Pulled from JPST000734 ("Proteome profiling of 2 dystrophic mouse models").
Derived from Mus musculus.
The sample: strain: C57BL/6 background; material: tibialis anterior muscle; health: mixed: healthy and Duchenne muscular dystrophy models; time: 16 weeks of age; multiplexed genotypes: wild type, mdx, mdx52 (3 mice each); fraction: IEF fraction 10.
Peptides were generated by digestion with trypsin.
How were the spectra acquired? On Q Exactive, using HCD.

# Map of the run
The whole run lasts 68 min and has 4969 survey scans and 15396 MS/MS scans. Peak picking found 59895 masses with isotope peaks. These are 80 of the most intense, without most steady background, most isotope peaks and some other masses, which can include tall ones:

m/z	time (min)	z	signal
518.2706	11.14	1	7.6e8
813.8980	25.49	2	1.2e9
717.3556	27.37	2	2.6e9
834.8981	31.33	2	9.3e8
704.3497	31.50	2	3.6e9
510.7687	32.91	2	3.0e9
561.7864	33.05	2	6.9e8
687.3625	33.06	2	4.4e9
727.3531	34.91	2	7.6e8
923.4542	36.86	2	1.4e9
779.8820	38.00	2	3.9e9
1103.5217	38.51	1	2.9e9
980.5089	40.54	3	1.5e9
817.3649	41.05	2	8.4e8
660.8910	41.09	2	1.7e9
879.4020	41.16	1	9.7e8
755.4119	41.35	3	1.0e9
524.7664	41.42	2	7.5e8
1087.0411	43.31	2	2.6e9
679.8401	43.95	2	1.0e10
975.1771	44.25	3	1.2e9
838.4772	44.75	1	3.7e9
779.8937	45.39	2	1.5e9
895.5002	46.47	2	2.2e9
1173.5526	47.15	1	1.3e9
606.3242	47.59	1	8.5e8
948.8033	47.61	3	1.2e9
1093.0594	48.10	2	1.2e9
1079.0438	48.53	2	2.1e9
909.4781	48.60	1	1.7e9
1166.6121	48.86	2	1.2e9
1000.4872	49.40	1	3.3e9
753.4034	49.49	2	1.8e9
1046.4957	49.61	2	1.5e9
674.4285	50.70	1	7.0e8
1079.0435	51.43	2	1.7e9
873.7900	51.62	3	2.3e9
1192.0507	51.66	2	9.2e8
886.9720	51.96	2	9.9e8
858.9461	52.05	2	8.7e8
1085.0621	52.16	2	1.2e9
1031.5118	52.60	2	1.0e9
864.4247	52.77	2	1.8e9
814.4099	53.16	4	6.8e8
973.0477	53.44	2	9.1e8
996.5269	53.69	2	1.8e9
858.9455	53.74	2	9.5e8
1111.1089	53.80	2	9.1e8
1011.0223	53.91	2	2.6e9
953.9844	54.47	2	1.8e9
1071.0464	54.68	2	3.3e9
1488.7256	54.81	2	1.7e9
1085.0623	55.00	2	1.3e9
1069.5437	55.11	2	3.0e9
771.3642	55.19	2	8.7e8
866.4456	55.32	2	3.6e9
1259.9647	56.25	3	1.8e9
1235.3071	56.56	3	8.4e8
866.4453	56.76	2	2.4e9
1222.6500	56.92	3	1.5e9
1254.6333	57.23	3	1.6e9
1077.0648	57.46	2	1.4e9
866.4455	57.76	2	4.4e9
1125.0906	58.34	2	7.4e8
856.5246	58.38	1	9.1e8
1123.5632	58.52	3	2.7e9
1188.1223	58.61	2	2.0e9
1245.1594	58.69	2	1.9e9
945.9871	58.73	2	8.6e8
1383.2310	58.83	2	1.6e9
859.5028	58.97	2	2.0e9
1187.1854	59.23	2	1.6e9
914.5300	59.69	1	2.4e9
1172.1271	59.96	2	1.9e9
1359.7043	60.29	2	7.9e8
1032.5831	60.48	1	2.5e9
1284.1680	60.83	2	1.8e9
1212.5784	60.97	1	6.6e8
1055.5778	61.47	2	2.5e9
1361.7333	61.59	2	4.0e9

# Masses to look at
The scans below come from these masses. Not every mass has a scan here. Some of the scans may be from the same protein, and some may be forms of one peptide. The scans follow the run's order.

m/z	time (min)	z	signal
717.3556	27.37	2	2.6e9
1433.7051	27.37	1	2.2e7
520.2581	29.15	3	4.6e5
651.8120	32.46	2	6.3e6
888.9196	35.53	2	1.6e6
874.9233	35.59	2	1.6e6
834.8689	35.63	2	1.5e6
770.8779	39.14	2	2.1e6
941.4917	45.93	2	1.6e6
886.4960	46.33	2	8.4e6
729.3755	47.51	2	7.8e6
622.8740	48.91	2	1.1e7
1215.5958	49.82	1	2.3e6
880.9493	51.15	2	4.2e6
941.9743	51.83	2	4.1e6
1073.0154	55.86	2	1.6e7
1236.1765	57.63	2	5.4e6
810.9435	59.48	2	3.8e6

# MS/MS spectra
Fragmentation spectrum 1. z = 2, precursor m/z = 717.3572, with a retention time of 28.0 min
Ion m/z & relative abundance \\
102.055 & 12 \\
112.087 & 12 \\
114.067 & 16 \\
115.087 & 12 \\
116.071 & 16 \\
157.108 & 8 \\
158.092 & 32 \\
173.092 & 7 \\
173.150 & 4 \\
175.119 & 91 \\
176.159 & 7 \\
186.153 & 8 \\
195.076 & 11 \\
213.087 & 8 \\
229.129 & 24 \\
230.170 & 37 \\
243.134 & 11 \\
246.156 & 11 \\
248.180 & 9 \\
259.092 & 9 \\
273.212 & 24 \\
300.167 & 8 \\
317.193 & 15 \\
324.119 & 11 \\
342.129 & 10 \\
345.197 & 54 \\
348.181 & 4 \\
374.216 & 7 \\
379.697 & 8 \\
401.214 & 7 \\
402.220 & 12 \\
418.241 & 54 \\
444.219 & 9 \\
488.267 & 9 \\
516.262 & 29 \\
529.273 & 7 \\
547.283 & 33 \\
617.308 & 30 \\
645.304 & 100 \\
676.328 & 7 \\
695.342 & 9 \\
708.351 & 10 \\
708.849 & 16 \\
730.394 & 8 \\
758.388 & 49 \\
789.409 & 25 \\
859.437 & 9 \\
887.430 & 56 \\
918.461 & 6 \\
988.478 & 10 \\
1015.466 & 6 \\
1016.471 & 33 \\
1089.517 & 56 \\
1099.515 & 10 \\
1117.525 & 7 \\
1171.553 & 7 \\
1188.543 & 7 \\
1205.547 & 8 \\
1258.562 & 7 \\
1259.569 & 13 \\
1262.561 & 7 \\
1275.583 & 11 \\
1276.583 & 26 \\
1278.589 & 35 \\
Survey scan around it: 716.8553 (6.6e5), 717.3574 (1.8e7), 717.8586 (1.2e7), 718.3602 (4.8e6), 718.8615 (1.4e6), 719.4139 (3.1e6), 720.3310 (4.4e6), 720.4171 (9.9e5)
Assigned peaks: 102.055 E immonium | 112.087 R-NH3 immonium | 157.108 y1-H2O | 158.092 y1-NH3 | 173.092 internal TA | 175.119 y1 | 229.129 y2-NH3 | 230.170 whole tag | 243.134 internal EL | 246.156 y2 | 259.092 internal EE | 300.167 y3-NH3 | 317.193 y3 | 345.197 b1 | 401.214 y4-NH3 | 402.220 b2 | 418.241 y4 | 488.267 a3 | 516.262 b3 | 529.273 y5-H2O | 547.283 y5 | 617.308 a4 | 645.304 b4 | 676.328 y6 | 708.351 precursor-H2O²⁺ | 708.849 precursor-NH3²⁺ | 730.394 a5 | 758.388 b5 | 789.409 y7 | 859.437 a6 | 887.430 b6 | 918.461 y8 | 988.478 a7 | 1015.466 y9-NH3 | 1016.471 b7 | 1089.517 y10 | 1099.515 b8-H2O | 1117.525 b8
Possible identities: {"[TMT6plex]-DGNELEETAAR": "99%"}

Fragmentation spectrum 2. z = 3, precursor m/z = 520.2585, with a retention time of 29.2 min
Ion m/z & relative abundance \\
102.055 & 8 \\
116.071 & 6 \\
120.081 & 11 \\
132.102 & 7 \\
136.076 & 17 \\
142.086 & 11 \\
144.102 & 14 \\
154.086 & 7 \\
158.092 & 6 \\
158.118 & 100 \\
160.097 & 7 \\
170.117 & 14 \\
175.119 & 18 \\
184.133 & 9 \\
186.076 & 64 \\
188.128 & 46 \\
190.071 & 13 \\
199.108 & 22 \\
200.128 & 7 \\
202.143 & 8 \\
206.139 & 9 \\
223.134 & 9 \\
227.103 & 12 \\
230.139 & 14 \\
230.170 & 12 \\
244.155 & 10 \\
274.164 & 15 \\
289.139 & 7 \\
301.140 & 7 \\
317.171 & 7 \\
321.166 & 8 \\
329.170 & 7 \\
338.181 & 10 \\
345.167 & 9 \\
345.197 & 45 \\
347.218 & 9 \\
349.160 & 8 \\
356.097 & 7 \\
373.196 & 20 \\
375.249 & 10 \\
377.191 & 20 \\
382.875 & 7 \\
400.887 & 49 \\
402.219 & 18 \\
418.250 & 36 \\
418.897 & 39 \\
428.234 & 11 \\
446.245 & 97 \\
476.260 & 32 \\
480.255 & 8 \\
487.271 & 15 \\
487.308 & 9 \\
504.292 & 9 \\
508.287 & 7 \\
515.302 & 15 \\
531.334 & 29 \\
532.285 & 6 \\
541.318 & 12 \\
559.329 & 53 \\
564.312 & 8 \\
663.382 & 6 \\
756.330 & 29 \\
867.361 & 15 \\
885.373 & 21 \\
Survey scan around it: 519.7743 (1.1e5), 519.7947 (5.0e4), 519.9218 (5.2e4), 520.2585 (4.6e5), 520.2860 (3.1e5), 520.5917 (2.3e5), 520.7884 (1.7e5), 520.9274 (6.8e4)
Assigned peaks: 102.055 E immonium | 136.076 Y immonium | 158.092 y1-NH3 | 175.119 y1 | 230.170 whole tag | 338.181 y2 | 345.197 b1 | 418.250 a2 | 428.234 b2-H2O | 446.245 b2 | 531.334 a3 | 541.318 b3-H2O | 559.329 b3 | 756.330 y6-H2O | 885.373 y7-H2O
Possible identities: {"[TMT6plex]-DTLPEDTGYYR": "95%"}

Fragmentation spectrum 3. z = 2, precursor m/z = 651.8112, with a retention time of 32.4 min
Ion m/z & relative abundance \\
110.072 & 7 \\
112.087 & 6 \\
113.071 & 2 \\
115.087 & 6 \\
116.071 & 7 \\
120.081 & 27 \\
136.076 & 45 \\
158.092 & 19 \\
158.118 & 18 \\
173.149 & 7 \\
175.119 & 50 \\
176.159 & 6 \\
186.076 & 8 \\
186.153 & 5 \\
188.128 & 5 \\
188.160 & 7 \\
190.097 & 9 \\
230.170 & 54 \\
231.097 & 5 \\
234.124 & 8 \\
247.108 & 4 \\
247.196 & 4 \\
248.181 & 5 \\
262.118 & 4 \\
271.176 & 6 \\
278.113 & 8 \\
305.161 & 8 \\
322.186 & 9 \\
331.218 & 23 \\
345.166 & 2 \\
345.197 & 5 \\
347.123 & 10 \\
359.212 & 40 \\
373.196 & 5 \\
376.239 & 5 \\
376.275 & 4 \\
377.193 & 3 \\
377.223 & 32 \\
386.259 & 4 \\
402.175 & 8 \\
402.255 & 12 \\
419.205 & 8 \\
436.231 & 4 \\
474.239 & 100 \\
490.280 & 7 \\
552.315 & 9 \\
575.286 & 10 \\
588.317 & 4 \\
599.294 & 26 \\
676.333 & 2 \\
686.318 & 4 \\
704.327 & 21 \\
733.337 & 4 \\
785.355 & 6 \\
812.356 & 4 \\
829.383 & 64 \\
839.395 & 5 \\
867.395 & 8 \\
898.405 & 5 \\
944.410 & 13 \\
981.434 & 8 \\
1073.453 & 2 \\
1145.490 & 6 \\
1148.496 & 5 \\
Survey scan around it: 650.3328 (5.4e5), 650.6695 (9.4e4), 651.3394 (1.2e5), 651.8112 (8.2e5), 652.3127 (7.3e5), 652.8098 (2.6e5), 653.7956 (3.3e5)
Assigned peaks: 112.087 R-NH3 immonium | 120.081 F immonium | 136.076 Y immonium | 158.092 y1-NH3 | 175.119 y1 | 230.170 whole tag | 231.097 internal TE | 234.124 internal NF-CO | 262.118 internal NF | 278.113 internal YN | 305.161 y2-NH3 | 322.186 y2 | 331.218 a1 | 359.212 b1 | 419.205 y3-NH3 | 436.231 y3 | 474.239 b2 | 575.286 b3 | 599.294 y4 | 676.333 a4 | 686.318 b4-H2O | 704.327 b4 | 812.356 y6-NH3 | 829.383 y6 | 839.395 a5 | 867.395 b5 | 944.410 y7 | 981.434 b6
Possible identities: {"[TMT6plex]-EN[Deamidated]TEYNFR": "99%"}

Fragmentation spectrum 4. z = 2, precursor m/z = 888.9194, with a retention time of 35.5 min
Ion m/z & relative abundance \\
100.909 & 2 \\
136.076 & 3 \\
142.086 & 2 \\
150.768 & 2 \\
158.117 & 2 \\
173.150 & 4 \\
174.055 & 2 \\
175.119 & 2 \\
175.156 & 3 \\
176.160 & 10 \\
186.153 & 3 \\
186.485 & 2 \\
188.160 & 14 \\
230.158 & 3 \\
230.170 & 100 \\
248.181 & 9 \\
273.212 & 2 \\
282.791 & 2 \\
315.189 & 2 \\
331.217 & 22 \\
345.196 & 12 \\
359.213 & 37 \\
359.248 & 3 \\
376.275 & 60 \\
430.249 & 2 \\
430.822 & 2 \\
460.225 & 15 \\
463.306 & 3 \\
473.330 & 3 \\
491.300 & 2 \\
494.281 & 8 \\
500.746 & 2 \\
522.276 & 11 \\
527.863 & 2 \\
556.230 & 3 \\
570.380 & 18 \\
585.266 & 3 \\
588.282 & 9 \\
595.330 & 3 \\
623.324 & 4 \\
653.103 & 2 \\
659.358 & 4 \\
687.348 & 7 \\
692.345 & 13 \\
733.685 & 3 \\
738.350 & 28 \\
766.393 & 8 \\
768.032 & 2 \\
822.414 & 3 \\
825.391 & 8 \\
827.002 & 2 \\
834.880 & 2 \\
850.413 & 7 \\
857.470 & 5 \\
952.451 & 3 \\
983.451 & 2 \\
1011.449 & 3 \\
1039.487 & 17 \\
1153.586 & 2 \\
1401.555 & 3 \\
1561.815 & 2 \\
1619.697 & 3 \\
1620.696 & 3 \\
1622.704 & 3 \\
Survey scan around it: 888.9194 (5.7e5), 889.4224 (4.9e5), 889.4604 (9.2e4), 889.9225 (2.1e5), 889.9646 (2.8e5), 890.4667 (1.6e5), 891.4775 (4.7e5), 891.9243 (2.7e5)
Assigned peaks: 136.076 Y immonium | 230.170 whole tag | 331.217 a1 | 359.213 b1 | 359.248 y1-NH3 | 376.275 y1 | 491.300 y2 | 494.281 a2 | 522.276 b2 | 595.330 a3 | 623.324 b3 | 692.345 y3-NH3 | 738.350 b4 | 766.393 y4 | 952.451 y6 | 983.451 a7 | 1011.449 b7 | 1039.487 y7 | 1401.555 b10
Possible identities: {"[TMT6plex]-EYTDSGEGW[Dioxidation]DK[TMT6plex]": "90%"}

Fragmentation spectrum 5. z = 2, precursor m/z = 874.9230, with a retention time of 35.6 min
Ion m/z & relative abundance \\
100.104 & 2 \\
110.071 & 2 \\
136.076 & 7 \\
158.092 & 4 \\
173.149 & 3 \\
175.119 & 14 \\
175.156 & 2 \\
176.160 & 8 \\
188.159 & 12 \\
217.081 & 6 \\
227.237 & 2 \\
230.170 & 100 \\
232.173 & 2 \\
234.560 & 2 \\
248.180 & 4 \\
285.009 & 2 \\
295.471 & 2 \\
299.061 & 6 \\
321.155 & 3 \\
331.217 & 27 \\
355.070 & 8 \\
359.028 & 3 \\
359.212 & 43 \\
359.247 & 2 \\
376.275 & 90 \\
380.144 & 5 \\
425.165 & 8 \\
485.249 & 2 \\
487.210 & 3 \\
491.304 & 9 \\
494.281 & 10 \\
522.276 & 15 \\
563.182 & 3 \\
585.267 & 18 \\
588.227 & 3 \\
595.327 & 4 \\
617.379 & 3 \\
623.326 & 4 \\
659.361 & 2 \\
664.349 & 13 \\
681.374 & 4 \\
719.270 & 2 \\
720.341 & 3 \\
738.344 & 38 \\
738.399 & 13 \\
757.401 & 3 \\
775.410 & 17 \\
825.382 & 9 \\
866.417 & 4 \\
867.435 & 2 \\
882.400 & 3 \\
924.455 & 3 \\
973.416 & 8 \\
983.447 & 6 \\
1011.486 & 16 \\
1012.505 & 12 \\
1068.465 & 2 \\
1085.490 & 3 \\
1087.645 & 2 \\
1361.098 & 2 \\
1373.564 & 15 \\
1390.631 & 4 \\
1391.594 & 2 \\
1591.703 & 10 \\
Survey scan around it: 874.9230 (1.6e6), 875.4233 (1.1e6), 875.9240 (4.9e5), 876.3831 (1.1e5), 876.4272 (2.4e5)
Compared with scan 4, the neutral mass is about 27.99 Da lighter. Shared peaks include that scan's b1, b2, b3, b4, y1 and y2. Moved by the same mass: scan 4's b10 to 1373.564, y4 to 738.399, y6 to 924.455, y7 to 1011.486.
Assigned peaks: 136.076 Y immonium | 217.081 internal TD | 230.170 whole tag | 331.217 a1 | 359.212 b1 | 359.247 y1-NH3 | 376.275 y1 | 380.144 internal YTD | 491.304 y2 | 494.281 a2 | 522.276 b2 | 595.327 a3 | 623.326 b3 | 664.349 y3-NH3 | 681.374 y3 | 720.341 b4-H2O | 738.344 b4 | 738.399 y4 | 825.382 b5 | 866.417 precursor-NH3²⁺ | 867.435 y5 | 882.400 b6 | 924.455 y6 | 1011.486 y7 | 1068.465 b8 | 1373.564 b10 | 1390.631 y10
Possible identities: {"[TMT6plex]-EYTDSGEGW[Trp->Kynurenin]DK[TMT6plex]": "90%"}

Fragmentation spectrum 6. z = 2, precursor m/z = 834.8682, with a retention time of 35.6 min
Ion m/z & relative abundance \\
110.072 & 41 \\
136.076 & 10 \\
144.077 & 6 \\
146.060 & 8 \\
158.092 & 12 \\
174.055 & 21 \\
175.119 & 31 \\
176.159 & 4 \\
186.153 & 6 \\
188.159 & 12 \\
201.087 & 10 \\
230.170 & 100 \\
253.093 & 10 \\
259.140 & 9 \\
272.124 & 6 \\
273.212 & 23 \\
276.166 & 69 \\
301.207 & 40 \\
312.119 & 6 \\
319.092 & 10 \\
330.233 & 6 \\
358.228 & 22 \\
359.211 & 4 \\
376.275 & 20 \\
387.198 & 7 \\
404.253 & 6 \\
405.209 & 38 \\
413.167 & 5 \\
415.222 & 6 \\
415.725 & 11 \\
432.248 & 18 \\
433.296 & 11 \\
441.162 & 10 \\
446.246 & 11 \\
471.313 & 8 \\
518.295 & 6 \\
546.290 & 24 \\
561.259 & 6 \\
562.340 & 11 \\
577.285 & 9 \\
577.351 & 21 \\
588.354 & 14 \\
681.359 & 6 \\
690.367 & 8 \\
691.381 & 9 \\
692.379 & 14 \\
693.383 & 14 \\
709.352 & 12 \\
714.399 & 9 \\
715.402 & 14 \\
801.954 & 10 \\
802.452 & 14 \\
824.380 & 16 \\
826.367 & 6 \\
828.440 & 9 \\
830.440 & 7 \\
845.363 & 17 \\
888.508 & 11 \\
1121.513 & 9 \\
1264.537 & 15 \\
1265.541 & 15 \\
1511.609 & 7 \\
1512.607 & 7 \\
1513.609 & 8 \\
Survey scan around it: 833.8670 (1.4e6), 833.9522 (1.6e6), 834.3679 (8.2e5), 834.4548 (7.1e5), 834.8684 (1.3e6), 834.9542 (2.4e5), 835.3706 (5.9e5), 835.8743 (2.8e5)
Assigned peaks: 136.076 Y immonium | 158.092 y1-NH3 | 175.119 y1 | 230.170 whole tag | 259.140 y2-NH3 | 273.212 a1 | 276.166 y2 | 301.207 b1 | 387.198 y3-H2O | 404.253 a2 | 405.209 y3 | 432.248 b2 | 441.162 internal DEVD[Dehydrated] | 518.295 a3 | 546.290 b3 | 681.359 a4 | 709.352 b4 | 824.380 b5 | 845.363 y7 | 1264.537 b9 | 1265.541 b9 13C
Possible identities: {"[TMT6plex]-AMNYDDEVD[Dehydrated]ETR": "40%", "[TMT6plex]-AMNYDD[Dehydrated]EVDETR": "40%", "[TMT6plex]-AMNYDDE[Dehydrated]VDETR": "5%"}

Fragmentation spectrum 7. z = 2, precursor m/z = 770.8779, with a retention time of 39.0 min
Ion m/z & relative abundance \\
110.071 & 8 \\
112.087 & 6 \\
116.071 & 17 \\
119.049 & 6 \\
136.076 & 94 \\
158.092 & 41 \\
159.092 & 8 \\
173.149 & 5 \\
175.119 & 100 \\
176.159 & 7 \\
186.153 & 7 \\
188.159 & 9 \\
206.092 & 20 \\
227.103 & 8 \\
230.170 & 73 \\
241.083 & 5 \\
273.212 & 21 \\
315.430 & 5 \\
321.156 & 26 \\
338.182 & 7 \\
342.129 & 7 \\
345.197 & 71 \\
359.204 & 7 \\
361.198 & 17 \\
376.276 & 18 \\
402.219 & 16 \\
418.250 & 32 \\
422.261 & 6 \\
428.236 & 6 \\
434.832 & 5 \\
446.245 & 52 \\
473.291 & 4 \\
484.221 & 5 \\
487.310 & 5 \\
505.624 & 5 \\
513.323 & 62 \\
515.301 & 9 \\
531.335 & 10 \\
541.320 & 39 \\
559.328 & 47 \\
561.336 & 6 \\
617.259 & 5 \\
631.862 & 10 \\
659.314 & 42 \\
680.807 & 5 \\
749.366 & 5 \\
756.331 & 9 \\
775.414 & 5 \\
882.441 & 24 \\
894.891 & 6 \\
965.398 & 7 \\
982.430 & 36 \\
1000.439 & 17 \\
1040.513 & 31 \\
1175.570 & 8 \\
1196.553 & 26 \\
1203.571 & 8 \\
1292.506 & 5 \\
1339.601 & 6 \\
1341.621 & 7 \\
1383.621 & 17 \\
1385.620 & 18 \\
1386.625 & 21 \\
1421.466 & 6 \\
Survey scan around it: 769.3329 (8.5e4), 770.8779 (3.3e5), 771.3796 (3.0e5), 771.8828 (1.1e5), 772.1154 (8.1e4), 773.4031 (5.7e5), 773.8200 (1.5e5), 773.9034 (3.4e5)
Relative to scan 2, this peptide measures about 18.01 Da lighter. Shared peaks include scan 2's b1, b2, b3, y1 and y2.
Assigned peaks: 112.087 R-NH3 immonium | 136.076 Y immonium | 158.092 y1-NH3 | 175.119 y1 | 227.103 internal PE | 230.170 whole tag | 321.156 y2-NH3 | 338.182 y2 | 345.197 b1 | 418.250 a2 | 428.236 b2-H2O | 446.245 b2 | 484.221 y3-NH3 | 531.335 a3 | 541.320 b3-H2O | 559.328 b3 | 659.314 y5 | 756.331 y6 | 882.441 b6 | 965.398 y8-NH3 | 982.430 y8 | 1040.513 b8 | 1175.570 a9 | 1196.553 y10 | 1203.571 b9
Possible identities: {"[TMT6plex]-DTLPED[Dehydrated]TGYYR": "85%"}

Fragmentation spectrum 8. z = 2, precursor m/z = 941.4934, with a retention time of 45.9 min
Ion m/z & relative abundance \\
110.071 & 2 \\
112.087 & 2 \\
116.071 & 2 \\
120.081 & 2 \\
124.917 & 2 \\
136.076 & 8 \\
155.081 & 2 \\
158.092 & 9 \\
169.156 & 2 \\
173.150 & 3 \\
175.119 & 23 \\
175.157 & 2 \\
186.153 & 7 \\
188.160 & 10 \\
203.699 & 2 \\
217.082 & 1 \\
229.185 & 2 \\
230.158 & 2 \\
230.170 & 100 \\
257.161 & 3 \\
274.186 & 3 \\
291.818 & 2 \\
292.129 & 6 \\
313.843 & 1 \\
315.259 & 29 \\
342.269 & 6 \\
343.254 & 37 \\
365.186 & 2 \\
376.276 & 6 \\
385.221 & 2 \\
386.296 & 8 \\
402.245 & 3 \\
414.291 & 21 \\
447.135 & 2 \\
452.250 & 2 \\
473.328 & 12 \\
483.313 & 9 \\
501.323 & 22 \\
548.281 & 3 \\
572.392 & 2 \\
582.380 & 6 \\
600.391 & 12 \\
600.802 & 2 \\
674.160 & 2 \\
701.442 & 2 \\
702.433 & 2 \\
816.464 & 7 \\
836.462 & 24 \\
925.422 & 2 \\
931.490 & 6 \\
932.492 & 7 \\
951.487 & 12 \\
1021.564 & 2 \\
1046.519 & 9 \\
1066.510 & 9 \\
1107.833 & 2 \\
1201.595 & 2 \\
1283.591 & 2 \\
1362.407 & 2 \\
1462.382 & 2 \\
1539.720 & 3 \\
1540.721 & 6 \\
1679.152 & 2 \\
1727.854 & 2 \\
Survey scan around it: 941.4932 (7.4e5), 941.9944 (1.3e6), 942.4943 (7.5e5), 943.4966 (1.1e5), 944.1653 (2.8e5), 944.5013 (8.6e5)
Assigned peaks: 112.087 R-NH3 immonium | 136.076 Y immonium | 158.092 y1-NH3 | 175.119 y1 | 217.082 internal TD | 230.170 whole tag | 257.161 y2-NH3 | 274.186 y2 | 292.129 internal YQ | 315.259 a1 | 343.254 b1 | 385.221 y3-NH3 | 386.296 a2 | 402.245 y3 | 414.291 b2 | 447.135 internal TDDD | 473.328 a3 | 483.313 b3-H2O | 501.323 b3 | 548.281 y4-NH3 | 572.392 a4 | 582.380 b4-H2O | 600.391 b4 | 701.442 b5 | 816.464 b6 | 836.462 y7 | 931.490 b7 | 932.492 precursor-H2O²⁺ | 951.487 y8 | 1046.519 b8 | 1066.510 y9 | 1539.720 y14
Possible identities: {"[TMT6plex]-IASVTDDDATVYQVR": "99%"}

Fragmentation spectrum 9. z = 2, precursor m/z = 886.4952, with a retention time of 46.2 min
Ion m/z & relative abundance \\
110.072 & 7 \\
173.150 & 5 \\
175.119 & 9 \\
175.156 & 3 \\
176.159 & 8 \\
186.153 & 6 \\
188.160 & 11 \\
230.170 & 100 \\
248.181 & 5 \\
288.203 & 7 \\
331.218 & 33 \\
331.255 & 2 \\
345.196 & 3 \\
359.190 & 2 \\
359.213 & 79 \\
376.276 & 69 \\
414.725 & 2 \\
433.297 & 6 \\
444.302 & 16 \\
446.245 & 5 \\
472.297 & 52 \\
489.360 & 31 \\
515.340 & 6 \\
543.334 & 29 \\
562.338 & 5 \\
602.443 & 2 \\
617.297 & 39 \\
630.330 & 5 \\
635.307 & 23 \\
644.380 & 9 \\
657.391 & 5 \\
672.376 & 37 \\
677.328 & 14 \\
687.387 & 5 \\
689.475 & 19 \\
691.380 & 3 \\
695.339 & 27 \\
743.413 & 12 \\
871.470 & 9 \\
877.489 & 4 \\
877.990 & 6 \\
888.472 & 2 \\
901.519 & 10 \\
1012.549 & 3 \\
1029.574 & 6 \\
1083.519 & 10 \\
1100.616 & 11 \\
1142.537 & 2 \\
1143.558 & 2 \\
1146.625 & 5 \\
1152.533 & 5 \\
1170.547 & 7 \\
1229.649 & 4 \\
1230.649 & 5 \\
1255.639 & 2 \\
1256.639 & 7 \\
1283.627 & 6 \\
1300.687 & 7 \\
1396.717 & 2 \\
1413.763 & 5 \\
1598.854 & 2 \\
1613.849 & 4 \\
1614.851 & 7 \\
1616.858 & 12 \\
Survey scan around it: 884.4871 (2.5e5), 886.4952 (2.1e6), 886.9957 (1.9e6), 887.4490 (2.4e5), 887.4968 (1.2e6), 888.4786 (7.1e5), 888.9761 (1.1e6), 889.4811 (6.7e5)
Assigned peaks: 230.170 whole tag | 331.218 a1 | 359.213 b1 | 376.276 y1 | 444.302 a2 | 472.297 b2 | 489.360 y2 | 515.340 a3 | 543.334 b3 | 602.443 y3 | 644.380 a4 | 672.376 b4 | 689.475 y4 | 743.413 b5 | 871.470 b6 | 877.489 precursor-H2O²⁺ | 877.990 precursor-NH3²⁺ | 901.519 y6 | 1012.549 y7-NH3 | 1029.574 y7 | 1083.519 b8 | 1100.616 y8 | 1152.533 b9-H2O | 1170.547 b9 | 1229.649 y9 | 1230.649 y9 13C | 1255.639 a10 | 1283.627 b10 | 1300.687 y10 | 1396.717 b11
Possible identities: {"[TMT6plex]-ELAEAQD[Dehydrated]DSILK[TMT6plex]": "45%", "[TMT6plex]-ELAEAQDD[Dehydrated]SILK[TMT6plex]": "45%"}

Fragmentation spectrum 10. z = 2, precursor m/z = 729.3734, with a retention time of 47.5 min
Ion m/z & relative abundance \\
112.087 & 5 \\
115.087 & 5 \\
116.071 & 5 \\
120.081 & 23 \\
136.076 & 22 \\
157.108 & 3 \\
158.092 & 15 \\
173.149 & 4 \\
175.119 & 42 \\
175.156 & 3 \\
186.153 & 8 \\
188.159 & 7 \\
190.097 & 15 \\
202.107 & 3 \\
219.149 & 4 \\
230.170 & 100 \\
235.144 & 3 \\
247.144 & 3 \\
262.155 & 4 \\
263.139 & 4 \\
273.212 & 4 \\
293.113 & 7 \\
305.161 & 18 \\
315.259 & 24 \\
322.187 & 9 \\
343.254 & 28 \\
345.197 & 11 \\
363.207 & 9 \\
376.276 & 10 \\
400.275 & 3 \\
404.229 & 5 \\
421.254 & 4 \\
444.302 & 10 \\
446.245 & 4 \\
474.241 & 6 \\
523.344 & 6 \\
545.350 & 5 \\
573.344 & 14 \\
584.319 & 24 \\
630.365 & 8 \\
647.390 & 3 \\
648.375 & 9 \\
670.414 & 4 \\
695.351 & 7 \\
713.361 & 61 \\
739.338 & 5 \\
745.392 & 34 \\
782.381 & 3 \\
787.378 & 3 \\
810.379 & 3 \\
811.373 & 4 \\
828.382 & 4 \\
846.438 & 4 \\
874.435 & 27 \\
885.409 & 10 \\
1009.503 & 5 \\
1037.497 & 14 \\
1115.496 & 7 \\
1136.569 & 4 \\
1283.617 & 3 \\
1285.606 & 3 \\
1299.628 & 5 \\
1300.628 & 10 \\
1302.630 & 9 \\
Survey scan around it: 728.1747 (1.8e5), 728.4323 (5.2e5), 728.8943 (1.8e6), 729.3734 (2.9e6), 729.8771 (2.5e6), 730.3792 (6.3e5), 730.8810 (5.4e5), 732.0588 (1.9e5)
Assigned peaks: 112.087 R-NH3 immonium | 120.081 F immonium | 136.076 Y immonium | 157.108 y1-H2O | 158.092 y1-NH3 | 175.119 y1 | 219.149 internal VF-CO | 230.170 whole tag | 235.144 internal YV-CO | 247.144 internal VF | 263.139 internal YV | 293.113 internal EY | 305.161 y2-NH3 | 315.259 a1 | 322.187 y2 | 343.254 b1 | 404.229 y3-NH3 | 421.254 y3 | 444.302 b2 | 545.350 a3 | 573.344 b3 | 584.319 y4 | 630.365 b4 | 695.351 y5-H2O | 713.361 y5 | 745.392 b5 | 810.379 y6-H2O | 828.382 y6 | 846.438 a6 | 874.435 b6 | 885.409 y7 | 1009.503 a7 | 1037.497 b7 | 1115.496 y9 | 1136.569 b8
Possible identities: {"[TMT6plex]-LTEGN[Deamidated]EYVFR": "90%"}

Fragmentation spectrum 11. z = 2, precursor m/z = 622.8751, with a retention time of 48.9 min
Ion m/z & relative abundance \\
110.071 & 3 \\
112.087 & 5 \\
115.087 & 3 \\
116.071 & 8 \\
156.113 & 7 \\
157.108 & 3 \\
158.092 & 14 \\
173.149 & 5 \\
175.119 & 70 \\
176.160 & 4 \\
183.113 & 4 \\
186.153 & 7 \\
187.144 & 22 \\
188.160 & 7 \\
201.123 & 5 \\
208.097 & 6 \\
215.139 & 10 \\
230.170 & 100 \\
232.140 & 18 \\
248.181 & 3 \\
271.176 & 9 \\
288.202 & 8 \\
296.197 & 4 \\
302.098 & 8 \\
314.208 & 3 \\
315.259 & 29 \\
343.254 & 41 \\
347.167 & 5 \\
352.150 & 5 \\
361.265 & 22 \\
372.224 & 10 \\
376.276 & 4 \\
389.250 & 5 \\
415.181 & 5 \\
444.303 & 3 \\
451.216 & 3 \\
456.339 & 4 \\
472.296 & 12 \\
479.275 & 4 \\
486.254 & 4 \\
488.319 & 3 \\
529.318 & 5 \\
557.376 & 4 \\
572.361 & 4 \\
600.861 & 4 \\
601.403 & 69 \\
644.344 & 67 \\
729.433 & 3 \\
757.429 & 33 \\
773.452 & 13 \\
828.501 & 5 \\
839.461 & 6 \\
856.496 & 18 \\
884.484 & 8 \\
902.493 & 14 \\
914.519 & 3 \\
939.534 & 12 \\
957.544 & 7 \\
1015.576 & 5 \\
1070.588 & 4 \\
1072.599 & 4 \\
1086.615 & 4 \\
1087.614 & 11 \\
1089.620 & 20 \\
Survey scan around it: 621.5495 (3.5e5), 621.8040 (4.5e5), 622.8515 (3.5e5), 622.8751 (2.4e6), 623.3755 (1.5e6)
Assigned peaks: 112.087 R-NH3 immonium | 157.108 y1-H2O | 158.092 y1-NH3 | 175.119 y1 | 183.113 internal VT-H2O | 187.144 internal TI-CO | 201.123 internal VT | 215.139 internal TI | 230.170 whole tag | 271.176 y2-NH3 | 288.202 y2 | 296.197 internal LVT-H2O | 302.098 internal Q[Deamidated]GD | 314.208 internal LVT | 315.259 a1 | 343.254 b1 | 372.224 y3-NH3 | 389.250 y3 | 415.181 internal Q[Deamidated]GDL | 444.303 a2 | 472.296 b2 | 488.319 y4 | 529.318 b3 | 601.403 y5 | 644.344 b4 | 729.433 a5 | 757.429 b5 | 773.452 y7 | 828.501 a6 | 856.496 b6 | 884.484 y8-H2O | 902.493 y8 | 939.534 b7-H2O | 957.544 b7
Possible identities: {"[TMT6plex]-LQ[Deamidated]GDLVTIR": "99%"}

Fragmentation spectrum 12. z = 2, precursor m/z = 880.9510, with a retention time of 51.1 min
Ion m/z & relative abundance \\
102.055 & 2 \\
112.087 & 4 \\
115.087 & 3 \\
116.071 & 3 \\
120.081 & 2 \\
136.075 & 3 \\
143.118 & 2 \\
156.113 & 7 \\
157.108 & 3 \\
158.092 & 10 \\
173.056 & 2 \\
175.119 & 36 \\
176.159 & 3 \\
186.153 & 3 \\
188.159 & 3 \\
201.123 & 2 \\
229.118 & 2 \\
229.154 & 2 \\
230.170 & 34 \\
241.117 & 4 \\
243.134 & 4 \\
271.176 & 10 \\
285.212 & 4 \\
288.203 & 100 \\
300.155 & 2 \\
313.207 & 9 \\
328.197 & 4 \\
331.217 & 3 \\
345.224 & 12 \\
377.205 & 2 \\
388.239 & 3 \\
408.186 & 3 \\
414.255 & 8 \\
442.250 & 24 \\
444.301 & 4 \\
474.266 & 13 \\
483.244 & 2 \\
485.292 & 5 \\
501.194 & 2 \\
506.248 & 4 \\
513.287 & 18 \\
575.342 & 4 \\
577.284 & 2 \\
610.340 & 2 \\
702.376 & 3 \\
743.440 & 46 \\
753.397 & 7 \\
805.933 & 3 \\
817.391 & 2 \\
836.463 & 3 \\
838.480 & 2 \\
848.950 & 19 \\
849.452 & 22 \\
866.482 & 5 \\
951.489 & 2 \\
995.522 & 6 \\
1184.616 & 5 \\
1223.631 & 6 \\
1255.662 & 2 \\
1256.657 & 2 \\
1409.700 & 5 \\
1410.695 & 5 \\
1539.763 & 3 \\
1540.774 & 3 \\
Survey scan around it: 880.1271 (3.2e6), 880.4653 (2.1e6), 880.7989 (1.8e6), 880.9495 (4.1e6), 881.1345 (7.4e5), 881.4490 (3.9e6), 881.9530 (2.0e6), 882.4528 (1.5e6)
Assigned peaks: 102.055 E immonium | 112.087 R-NH3 immonium | 157.108 y1-H2O | 158.092 y1-NH3 | 175.119 y1 | 230.170 whole tag | 271.176 y2-NH3 | 288.203 y2 | 300.155 internal LDA | 377.205 b1 | 442.250 b2-CH4SO | 474.266 y4 | 483.244 internal PE[Methyl]IE | 506.248 b2 | 513.287 b3-CH4SO | 577.284 b3 | 610.340 b4-CH4SO | 702.376 y6 | 753.397 b5-CH4SO | 817.391 b5 | 848.950 precursor-CH4SO²⁺ | 849.452 precursor-CH4SO²⁺ 13C | 866.482 b6-CH4SO | 995.522 b7-CH4SO | 1184.616 y10 | 1223.631 b9-CH4SO | 1255.662 y11 | 1256.657 y11 13C | 1409.700 b11-CH4SO | 1410.695 b11-CH4SO 13C
Possible identities: {"[TMT6plex]-M[Oxidation]EAPE[Methyl]IELDADLR": "80%", "[TMT6plex]-M[Oxidation]EAPEIE[Methyl]LDADLR": "5%"}

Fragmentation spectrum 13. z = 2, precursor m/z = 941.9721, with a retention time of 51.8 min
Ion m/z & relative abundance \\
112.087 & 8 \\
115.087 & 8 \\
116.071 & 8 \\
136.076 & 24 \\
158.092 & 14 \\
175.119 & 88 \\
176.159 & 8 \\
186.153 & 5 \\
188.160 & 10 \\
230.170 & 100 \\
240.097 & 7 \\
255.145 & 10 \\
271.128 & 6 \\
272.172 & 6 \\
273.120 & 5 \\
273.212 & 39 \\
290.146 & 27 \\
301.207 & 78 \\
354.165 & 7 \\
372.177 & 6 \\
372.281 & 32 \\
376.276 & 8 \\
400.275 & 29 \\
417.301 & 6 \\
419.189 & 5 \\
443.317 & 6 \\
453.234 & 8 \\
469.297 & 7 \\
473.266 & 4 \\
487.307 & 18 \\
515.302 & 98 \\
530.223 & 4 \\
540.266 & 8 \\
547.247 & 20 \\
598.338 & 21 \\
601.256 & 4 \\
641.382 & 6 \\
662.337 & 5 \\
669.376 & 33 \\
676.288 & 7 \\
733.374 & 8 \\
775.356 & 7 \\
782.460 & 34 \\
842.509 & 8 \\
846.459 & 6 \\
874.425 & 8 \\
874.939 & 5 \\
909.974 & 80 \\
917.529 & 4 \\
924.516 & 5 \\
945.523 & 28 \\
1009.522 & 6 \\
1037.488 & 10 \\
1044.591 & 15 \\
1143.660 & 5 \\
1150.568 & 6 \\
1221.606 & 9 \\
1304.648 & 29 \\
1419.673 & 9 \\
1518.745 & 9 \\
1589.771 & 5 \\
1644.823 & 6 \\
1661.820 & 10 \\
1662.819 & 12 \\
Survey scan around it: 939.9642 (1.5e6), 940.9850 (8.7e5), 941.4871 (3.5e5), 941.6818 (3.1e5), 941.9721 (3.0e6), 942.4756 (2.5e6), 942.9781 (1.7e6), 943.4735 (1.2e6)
Assigned peaks: 112.087 R-NH3 immonium | 136.076 Y immonium | 158.092 y1-NH3 | 175.119 y1 | 230.170 whole tag | 273.120 y2-NH3 | 273.212 a1 | 290.146 y2 | 301.207 b1 | 372.281 a2 | 400.275 b2 | 419.189 y3 | 487.307 a3 | 515.302 b3 | 530.223 y4-NH3 | 547.247 y4 | 598.338 b4-CH4SO | 662.337 b4 | 669.376 b5-CH4SO | 676.288 y5 | 733.374 b5 | 775.356 y6 | 782.460 b6-CH4SO | 846.459 b6 | 874.425 y7 | 909.974 precursor-CH4SO²⁺ | 945.523 b7-CH4SO | 1009.522 b7 | 1037.488 y8 | 1044.591 b8-CH4SO | 1143.660 b9-CH4SO | 1150.568 y9 | 1221.606 y10 | 1304.648 y11-CH4SO | 1419.673 y12-CH4SO | 1518.745 y13-CH4SO | 1644.823 b13-CH4SO
Possible identities: {"[TMT6plex]-AVDM[Oxidation]ALYVVEQEDR": "99%"}

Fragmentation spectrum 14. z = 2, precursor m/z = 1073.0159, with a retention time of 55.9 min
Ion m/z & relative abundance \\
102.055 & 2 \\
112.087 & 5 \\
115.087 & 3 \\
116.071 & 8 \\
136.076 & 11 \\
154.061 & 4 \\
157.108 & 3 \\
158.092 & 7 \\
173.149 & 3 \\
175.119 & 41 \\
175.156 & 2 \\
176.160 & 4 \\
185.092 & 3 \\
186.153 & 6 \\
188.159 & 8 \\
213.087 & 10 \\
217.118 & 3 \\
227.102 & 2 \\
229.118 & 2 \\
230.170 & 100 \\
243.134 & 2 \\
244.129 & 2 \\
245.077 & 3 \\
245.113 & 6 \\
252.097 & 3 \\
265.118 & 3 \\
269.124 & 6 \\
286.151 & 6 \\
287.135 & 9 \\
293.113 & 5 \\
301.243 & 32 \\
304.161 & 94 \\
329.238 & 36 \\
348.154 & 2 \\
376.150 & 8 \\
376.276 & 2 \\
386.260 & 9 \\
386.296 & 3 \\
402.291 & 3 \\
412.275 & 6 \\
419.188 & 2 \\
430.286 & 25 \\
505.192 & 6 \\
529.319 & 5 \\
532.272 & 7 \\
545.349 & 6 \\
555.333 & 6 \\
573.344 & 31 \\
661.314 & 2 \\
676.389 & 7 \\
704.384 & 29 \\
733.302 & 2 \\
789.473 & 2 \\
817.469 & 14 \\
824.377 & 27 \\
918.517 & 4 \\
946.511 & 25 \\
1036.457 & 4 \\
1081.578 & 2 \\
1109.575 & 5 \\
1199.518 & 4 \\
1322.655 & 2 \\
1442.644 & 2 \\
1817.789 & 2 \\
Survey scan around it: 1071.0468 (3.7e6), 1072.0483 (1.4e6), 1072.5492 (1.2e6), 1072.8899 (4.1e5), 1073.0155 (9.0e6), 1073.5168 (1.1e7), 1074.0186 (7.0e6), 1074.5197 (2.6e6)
Assigned peaks: 102.055 E immonium | 112.087 R-NH3 immonium | 136.076 Y immonium | 157.108 y1-H2O | 158.092 y1-NH3 | 175.119 y1 | 185.092 internal PD-CO | 213.087 internal PD | 217.118 internal TE[Methyl]-CO | 227.102 internal TE[Methyl]-H2O | 229.118 internal LD | 230.170 whole tag | 243.134 internal LE | 245.077 internal DE | 245.113 internal TE[Methyl] | 265.118 internal EY-CO | 286.151 y2-H2O | 287.135 y2-NH3 | 293.113 internal EY | 301.243 a1 | 304.161 y2 | 329.238 b1 | 376.150 internal TE[Methyl]M | 402.291 a2 | 412.275 b2-H2O | 419.188 y3 | 430.286 b2 | 505.192 internal EYPD | 532.272 y4 | 545.349 a3 | 555.333 b3-H2O | 573.344 b3 | 661.314 y5 | 676.389 a4 | 704.384 b4 | 733.302 internal PDYELD | 789.473 a5 | 817.469 b5 | 824.377 y6 | 918.517 a6 | 946.511 b6 | 1036.457 y8 | 1081.578 a7 | 1109.575 b7 | 1199.518 y9
Possible identities: {"[TMT6plex]-VTE[Methyl]MLEYPDYELDER": "90%"}

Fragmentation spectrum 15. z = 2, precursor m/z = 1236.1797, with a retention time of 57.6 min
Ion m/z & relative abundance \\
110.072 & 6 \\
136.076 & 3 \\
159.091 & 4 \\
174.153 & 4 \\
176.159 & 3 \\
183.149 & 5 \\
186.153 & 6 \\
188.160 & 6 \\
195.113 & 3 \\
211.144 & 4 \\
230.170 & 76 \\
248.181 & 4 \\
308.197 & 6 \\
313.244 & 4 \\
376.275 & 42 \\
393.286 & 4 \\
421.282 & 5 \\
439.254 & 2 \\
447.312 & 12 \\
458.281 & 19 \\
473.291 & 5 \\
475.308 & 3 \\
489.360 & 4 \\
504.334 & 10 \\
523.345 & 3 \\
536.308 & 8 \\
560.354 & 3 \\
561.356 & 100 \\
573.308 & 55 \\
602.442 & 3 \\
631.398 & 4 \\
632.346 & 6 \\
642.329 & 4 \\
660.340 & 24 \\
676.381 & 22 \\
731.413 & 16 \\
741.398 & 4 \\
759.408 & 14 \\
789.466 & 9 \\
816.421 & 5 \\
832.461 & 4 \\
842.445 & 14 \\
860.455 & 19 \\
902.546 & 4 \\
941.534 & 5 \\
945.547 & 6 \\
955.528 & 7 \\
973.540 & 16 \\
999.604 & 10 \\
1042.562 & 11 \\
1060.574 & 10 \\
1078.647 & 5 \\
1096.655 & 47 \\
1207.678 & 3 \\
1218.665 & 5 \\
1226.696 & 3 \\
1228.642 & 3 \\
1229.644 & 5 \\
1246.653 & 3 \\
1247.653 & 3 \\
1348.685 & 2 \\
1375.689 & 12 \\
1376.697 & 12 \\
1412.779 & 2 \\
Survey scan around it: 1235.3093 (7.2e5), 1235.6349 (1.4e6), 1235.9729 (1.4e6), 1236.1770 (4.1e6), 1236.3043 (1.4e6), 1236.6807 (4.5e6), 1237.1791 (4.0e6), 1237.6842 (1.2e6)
Assigned peaks: 159.091 W immonium | 183.149 internal PL-CO | 195.113 internal PP | 211.144 internal PL | 230.170 whole tag | 308.197 internal PPL | 376.275 y1 | 421.282 internal PPLI | 439.254 internal PLID | 447.312 y2 | 458.281 b1 | 504.334 y3 | 536.308 internal PPLID | 561.356 y4 | 573.308 b2 | 632.346 a3 | 642.329 b3-H2O | 660.340 b3 | 676.381 y5 | 731.413 a4 | 741.398 b4-H2O | 759.408 b4 | 789.466 y6 | 832.461 a5 | 842.445 b5-H2O | 860.455 b5 | 902.546 y7 | 945.547 a6 | 955.528 b6-H2O | 973.540 b6 | 999.604 y8 | 1042.562 b7-H2O | 1060.574 b7 | 1078.647 y9-H2O | 1096.655 y9 | 1207.678 y10-H2O | 1228.642 b8-H2O | 1246.653 b8 | 1247.653 b8 13C | 1375.689 b9 | 1376.697 b9 13C
Possible identities: {"[TMT6plex]-K[Succinyl]DSVTLSWEPPLIDGGAK[TMT6plex]": "90%"}

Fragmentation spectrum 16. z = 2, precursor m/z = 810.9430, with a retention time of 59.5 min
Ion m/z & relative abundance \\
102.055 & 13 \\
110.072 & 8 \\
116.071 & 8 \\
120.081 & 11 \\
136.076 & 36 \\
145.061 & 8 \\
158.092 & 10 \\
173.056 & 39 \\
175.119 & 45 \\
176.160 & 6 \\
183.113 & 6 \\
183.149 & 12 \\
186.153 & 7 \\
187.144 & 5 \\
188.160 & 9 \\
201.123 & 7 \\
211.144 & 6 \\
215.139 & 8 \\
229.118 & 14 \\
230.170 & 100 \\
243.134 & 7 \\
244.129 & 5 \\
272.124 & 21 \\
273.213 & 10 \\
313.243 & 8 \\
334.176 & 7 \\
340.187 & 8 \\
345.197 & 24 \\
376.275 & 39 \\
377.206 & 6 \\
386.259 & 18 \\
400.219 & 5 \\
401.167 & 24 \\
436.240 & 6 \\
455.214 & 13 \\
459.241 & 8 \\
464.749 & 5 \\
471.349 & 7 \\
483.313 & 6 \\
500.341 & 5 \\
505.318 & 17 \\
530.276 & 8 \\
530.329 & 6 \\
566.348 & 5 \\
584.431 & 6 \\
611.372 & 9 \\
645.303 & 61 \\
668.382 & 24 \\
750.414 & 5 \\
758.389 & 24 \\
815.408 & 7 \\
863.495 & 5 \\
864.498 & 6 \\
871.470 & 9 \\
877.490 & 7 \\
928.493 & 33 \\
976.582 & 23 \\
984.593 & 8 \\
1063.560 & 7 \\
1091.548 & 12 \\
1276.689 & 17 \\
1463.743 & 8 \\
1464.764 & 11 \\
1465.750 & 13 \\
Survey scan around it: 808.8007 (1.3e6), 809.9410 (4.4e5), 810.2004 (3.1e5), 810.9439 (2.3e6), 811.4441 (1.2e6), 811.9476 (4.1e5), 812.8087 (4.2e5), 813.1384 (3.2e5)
Assigned peaks: 102.055 E immonium | 136.076 Y immonium | 158.092 y1-NH3 | 175.119 y1 | 230.170 whole tag | 334.176 internal LGY | 345.197 b1 | 400.219 y3-NH3 | 459.241 b3 | 530.276 b4 | 530.329 y4 | 645.303 b5 | 750.414 y6 | 758.389 b6 | 863.495 y7 | 871.470 b7 | 928.493 b8 | 976.582 y8 | 1063.560 a9 | 1091.548 b9 | 1276.689 y12
Possible identities: {"[TMT6plex]-DGGADILGYILER": "99%"}

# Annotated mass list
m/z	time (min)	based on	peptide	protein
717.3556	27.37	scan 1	[TMT6plex]-DGNELEETAAR	Ttn
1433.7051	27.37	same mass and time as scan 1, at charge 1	[TMT6plex]-DGNELEETAAR	Ttn
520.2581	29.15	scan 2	[TMT6plex]-DTLPEDTGYYR	Ttn
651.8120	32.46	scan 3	[TMT6plex]-EN[Deamidated]TEYNFR	Ttn
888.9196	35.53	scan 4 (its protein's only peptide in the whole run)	[TMT6plex]-EYTDSGEGW[Dioxidation]DK[TMT6plex]	Uncharacterized protein (Q9D927) (rests on one peptide)
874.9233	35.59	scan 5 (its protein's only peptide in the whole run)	[TMT6plex]-EYTDSGEGW[Trp->Kynurenin]DK[TMT6plex]	Uncharacterized protein (Q9D927) (rests on one peptide)
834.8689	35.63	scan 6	[TMT6plex]-AMNYDDEVD[Dehydrated]ETR (site uncertain)	Ttn
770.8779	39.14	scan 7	[TMT6plex]-DTLPED[Dehydrated]TGYYR	Ttn
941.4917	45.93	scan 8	[TMT6plex]-IASVTDDDATVYQVR	Ttn
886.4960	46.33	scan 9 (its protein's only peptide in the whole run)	[TMT6plex]-ELAEAQD[Dehydrated]DSILK[TMT6plex] (site uncertain)	Atp5me (rests on one peptide)
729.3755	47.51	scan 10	[TMT6plex]-LTEGN[Deamidated]EYVFR	Ttn
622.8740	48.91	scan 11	[TMT6plex]-LQ[Deamidated]GDLVTIR	Ttn
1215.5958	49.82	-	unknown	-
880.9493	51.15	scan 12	[TMT6plex]-M[Oxidation]EAPE[Methyl]IELDADLR (site uncertain)	Ttn
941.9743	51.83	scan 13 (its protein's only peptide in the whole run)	[TMT6plex]-AVDM[Oxidation]ALYVVEQEDR	Acp6 (rests on one peptide)
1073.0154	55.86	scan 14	[TMT6plex]-VTE[Methyl]MLEYPDYELDER	Ttn
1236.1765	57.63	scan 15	[TMT6plex]-K[Succinyl]DSVTLSWEPPLIDGGAK[TMT6plex]	Ttn
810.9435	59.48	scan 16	[TMT6plex]-DGGADILGYILER	Ttn

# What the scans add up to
- Scans 1, 2, 3, 6, 7, 8, 10, 11, 12, 14, 15 and 16: 11 peptides of Titin (Ttn, A2ASS6). These scans cover residues 26533-26543, 26859-26866, 26891-26903, 27001-27018, 30841-30849, 31685-31694, 31916-31930, 32044-32056, 32778-32792, 33010-33021 and 33645-33655 of its 35213 residues.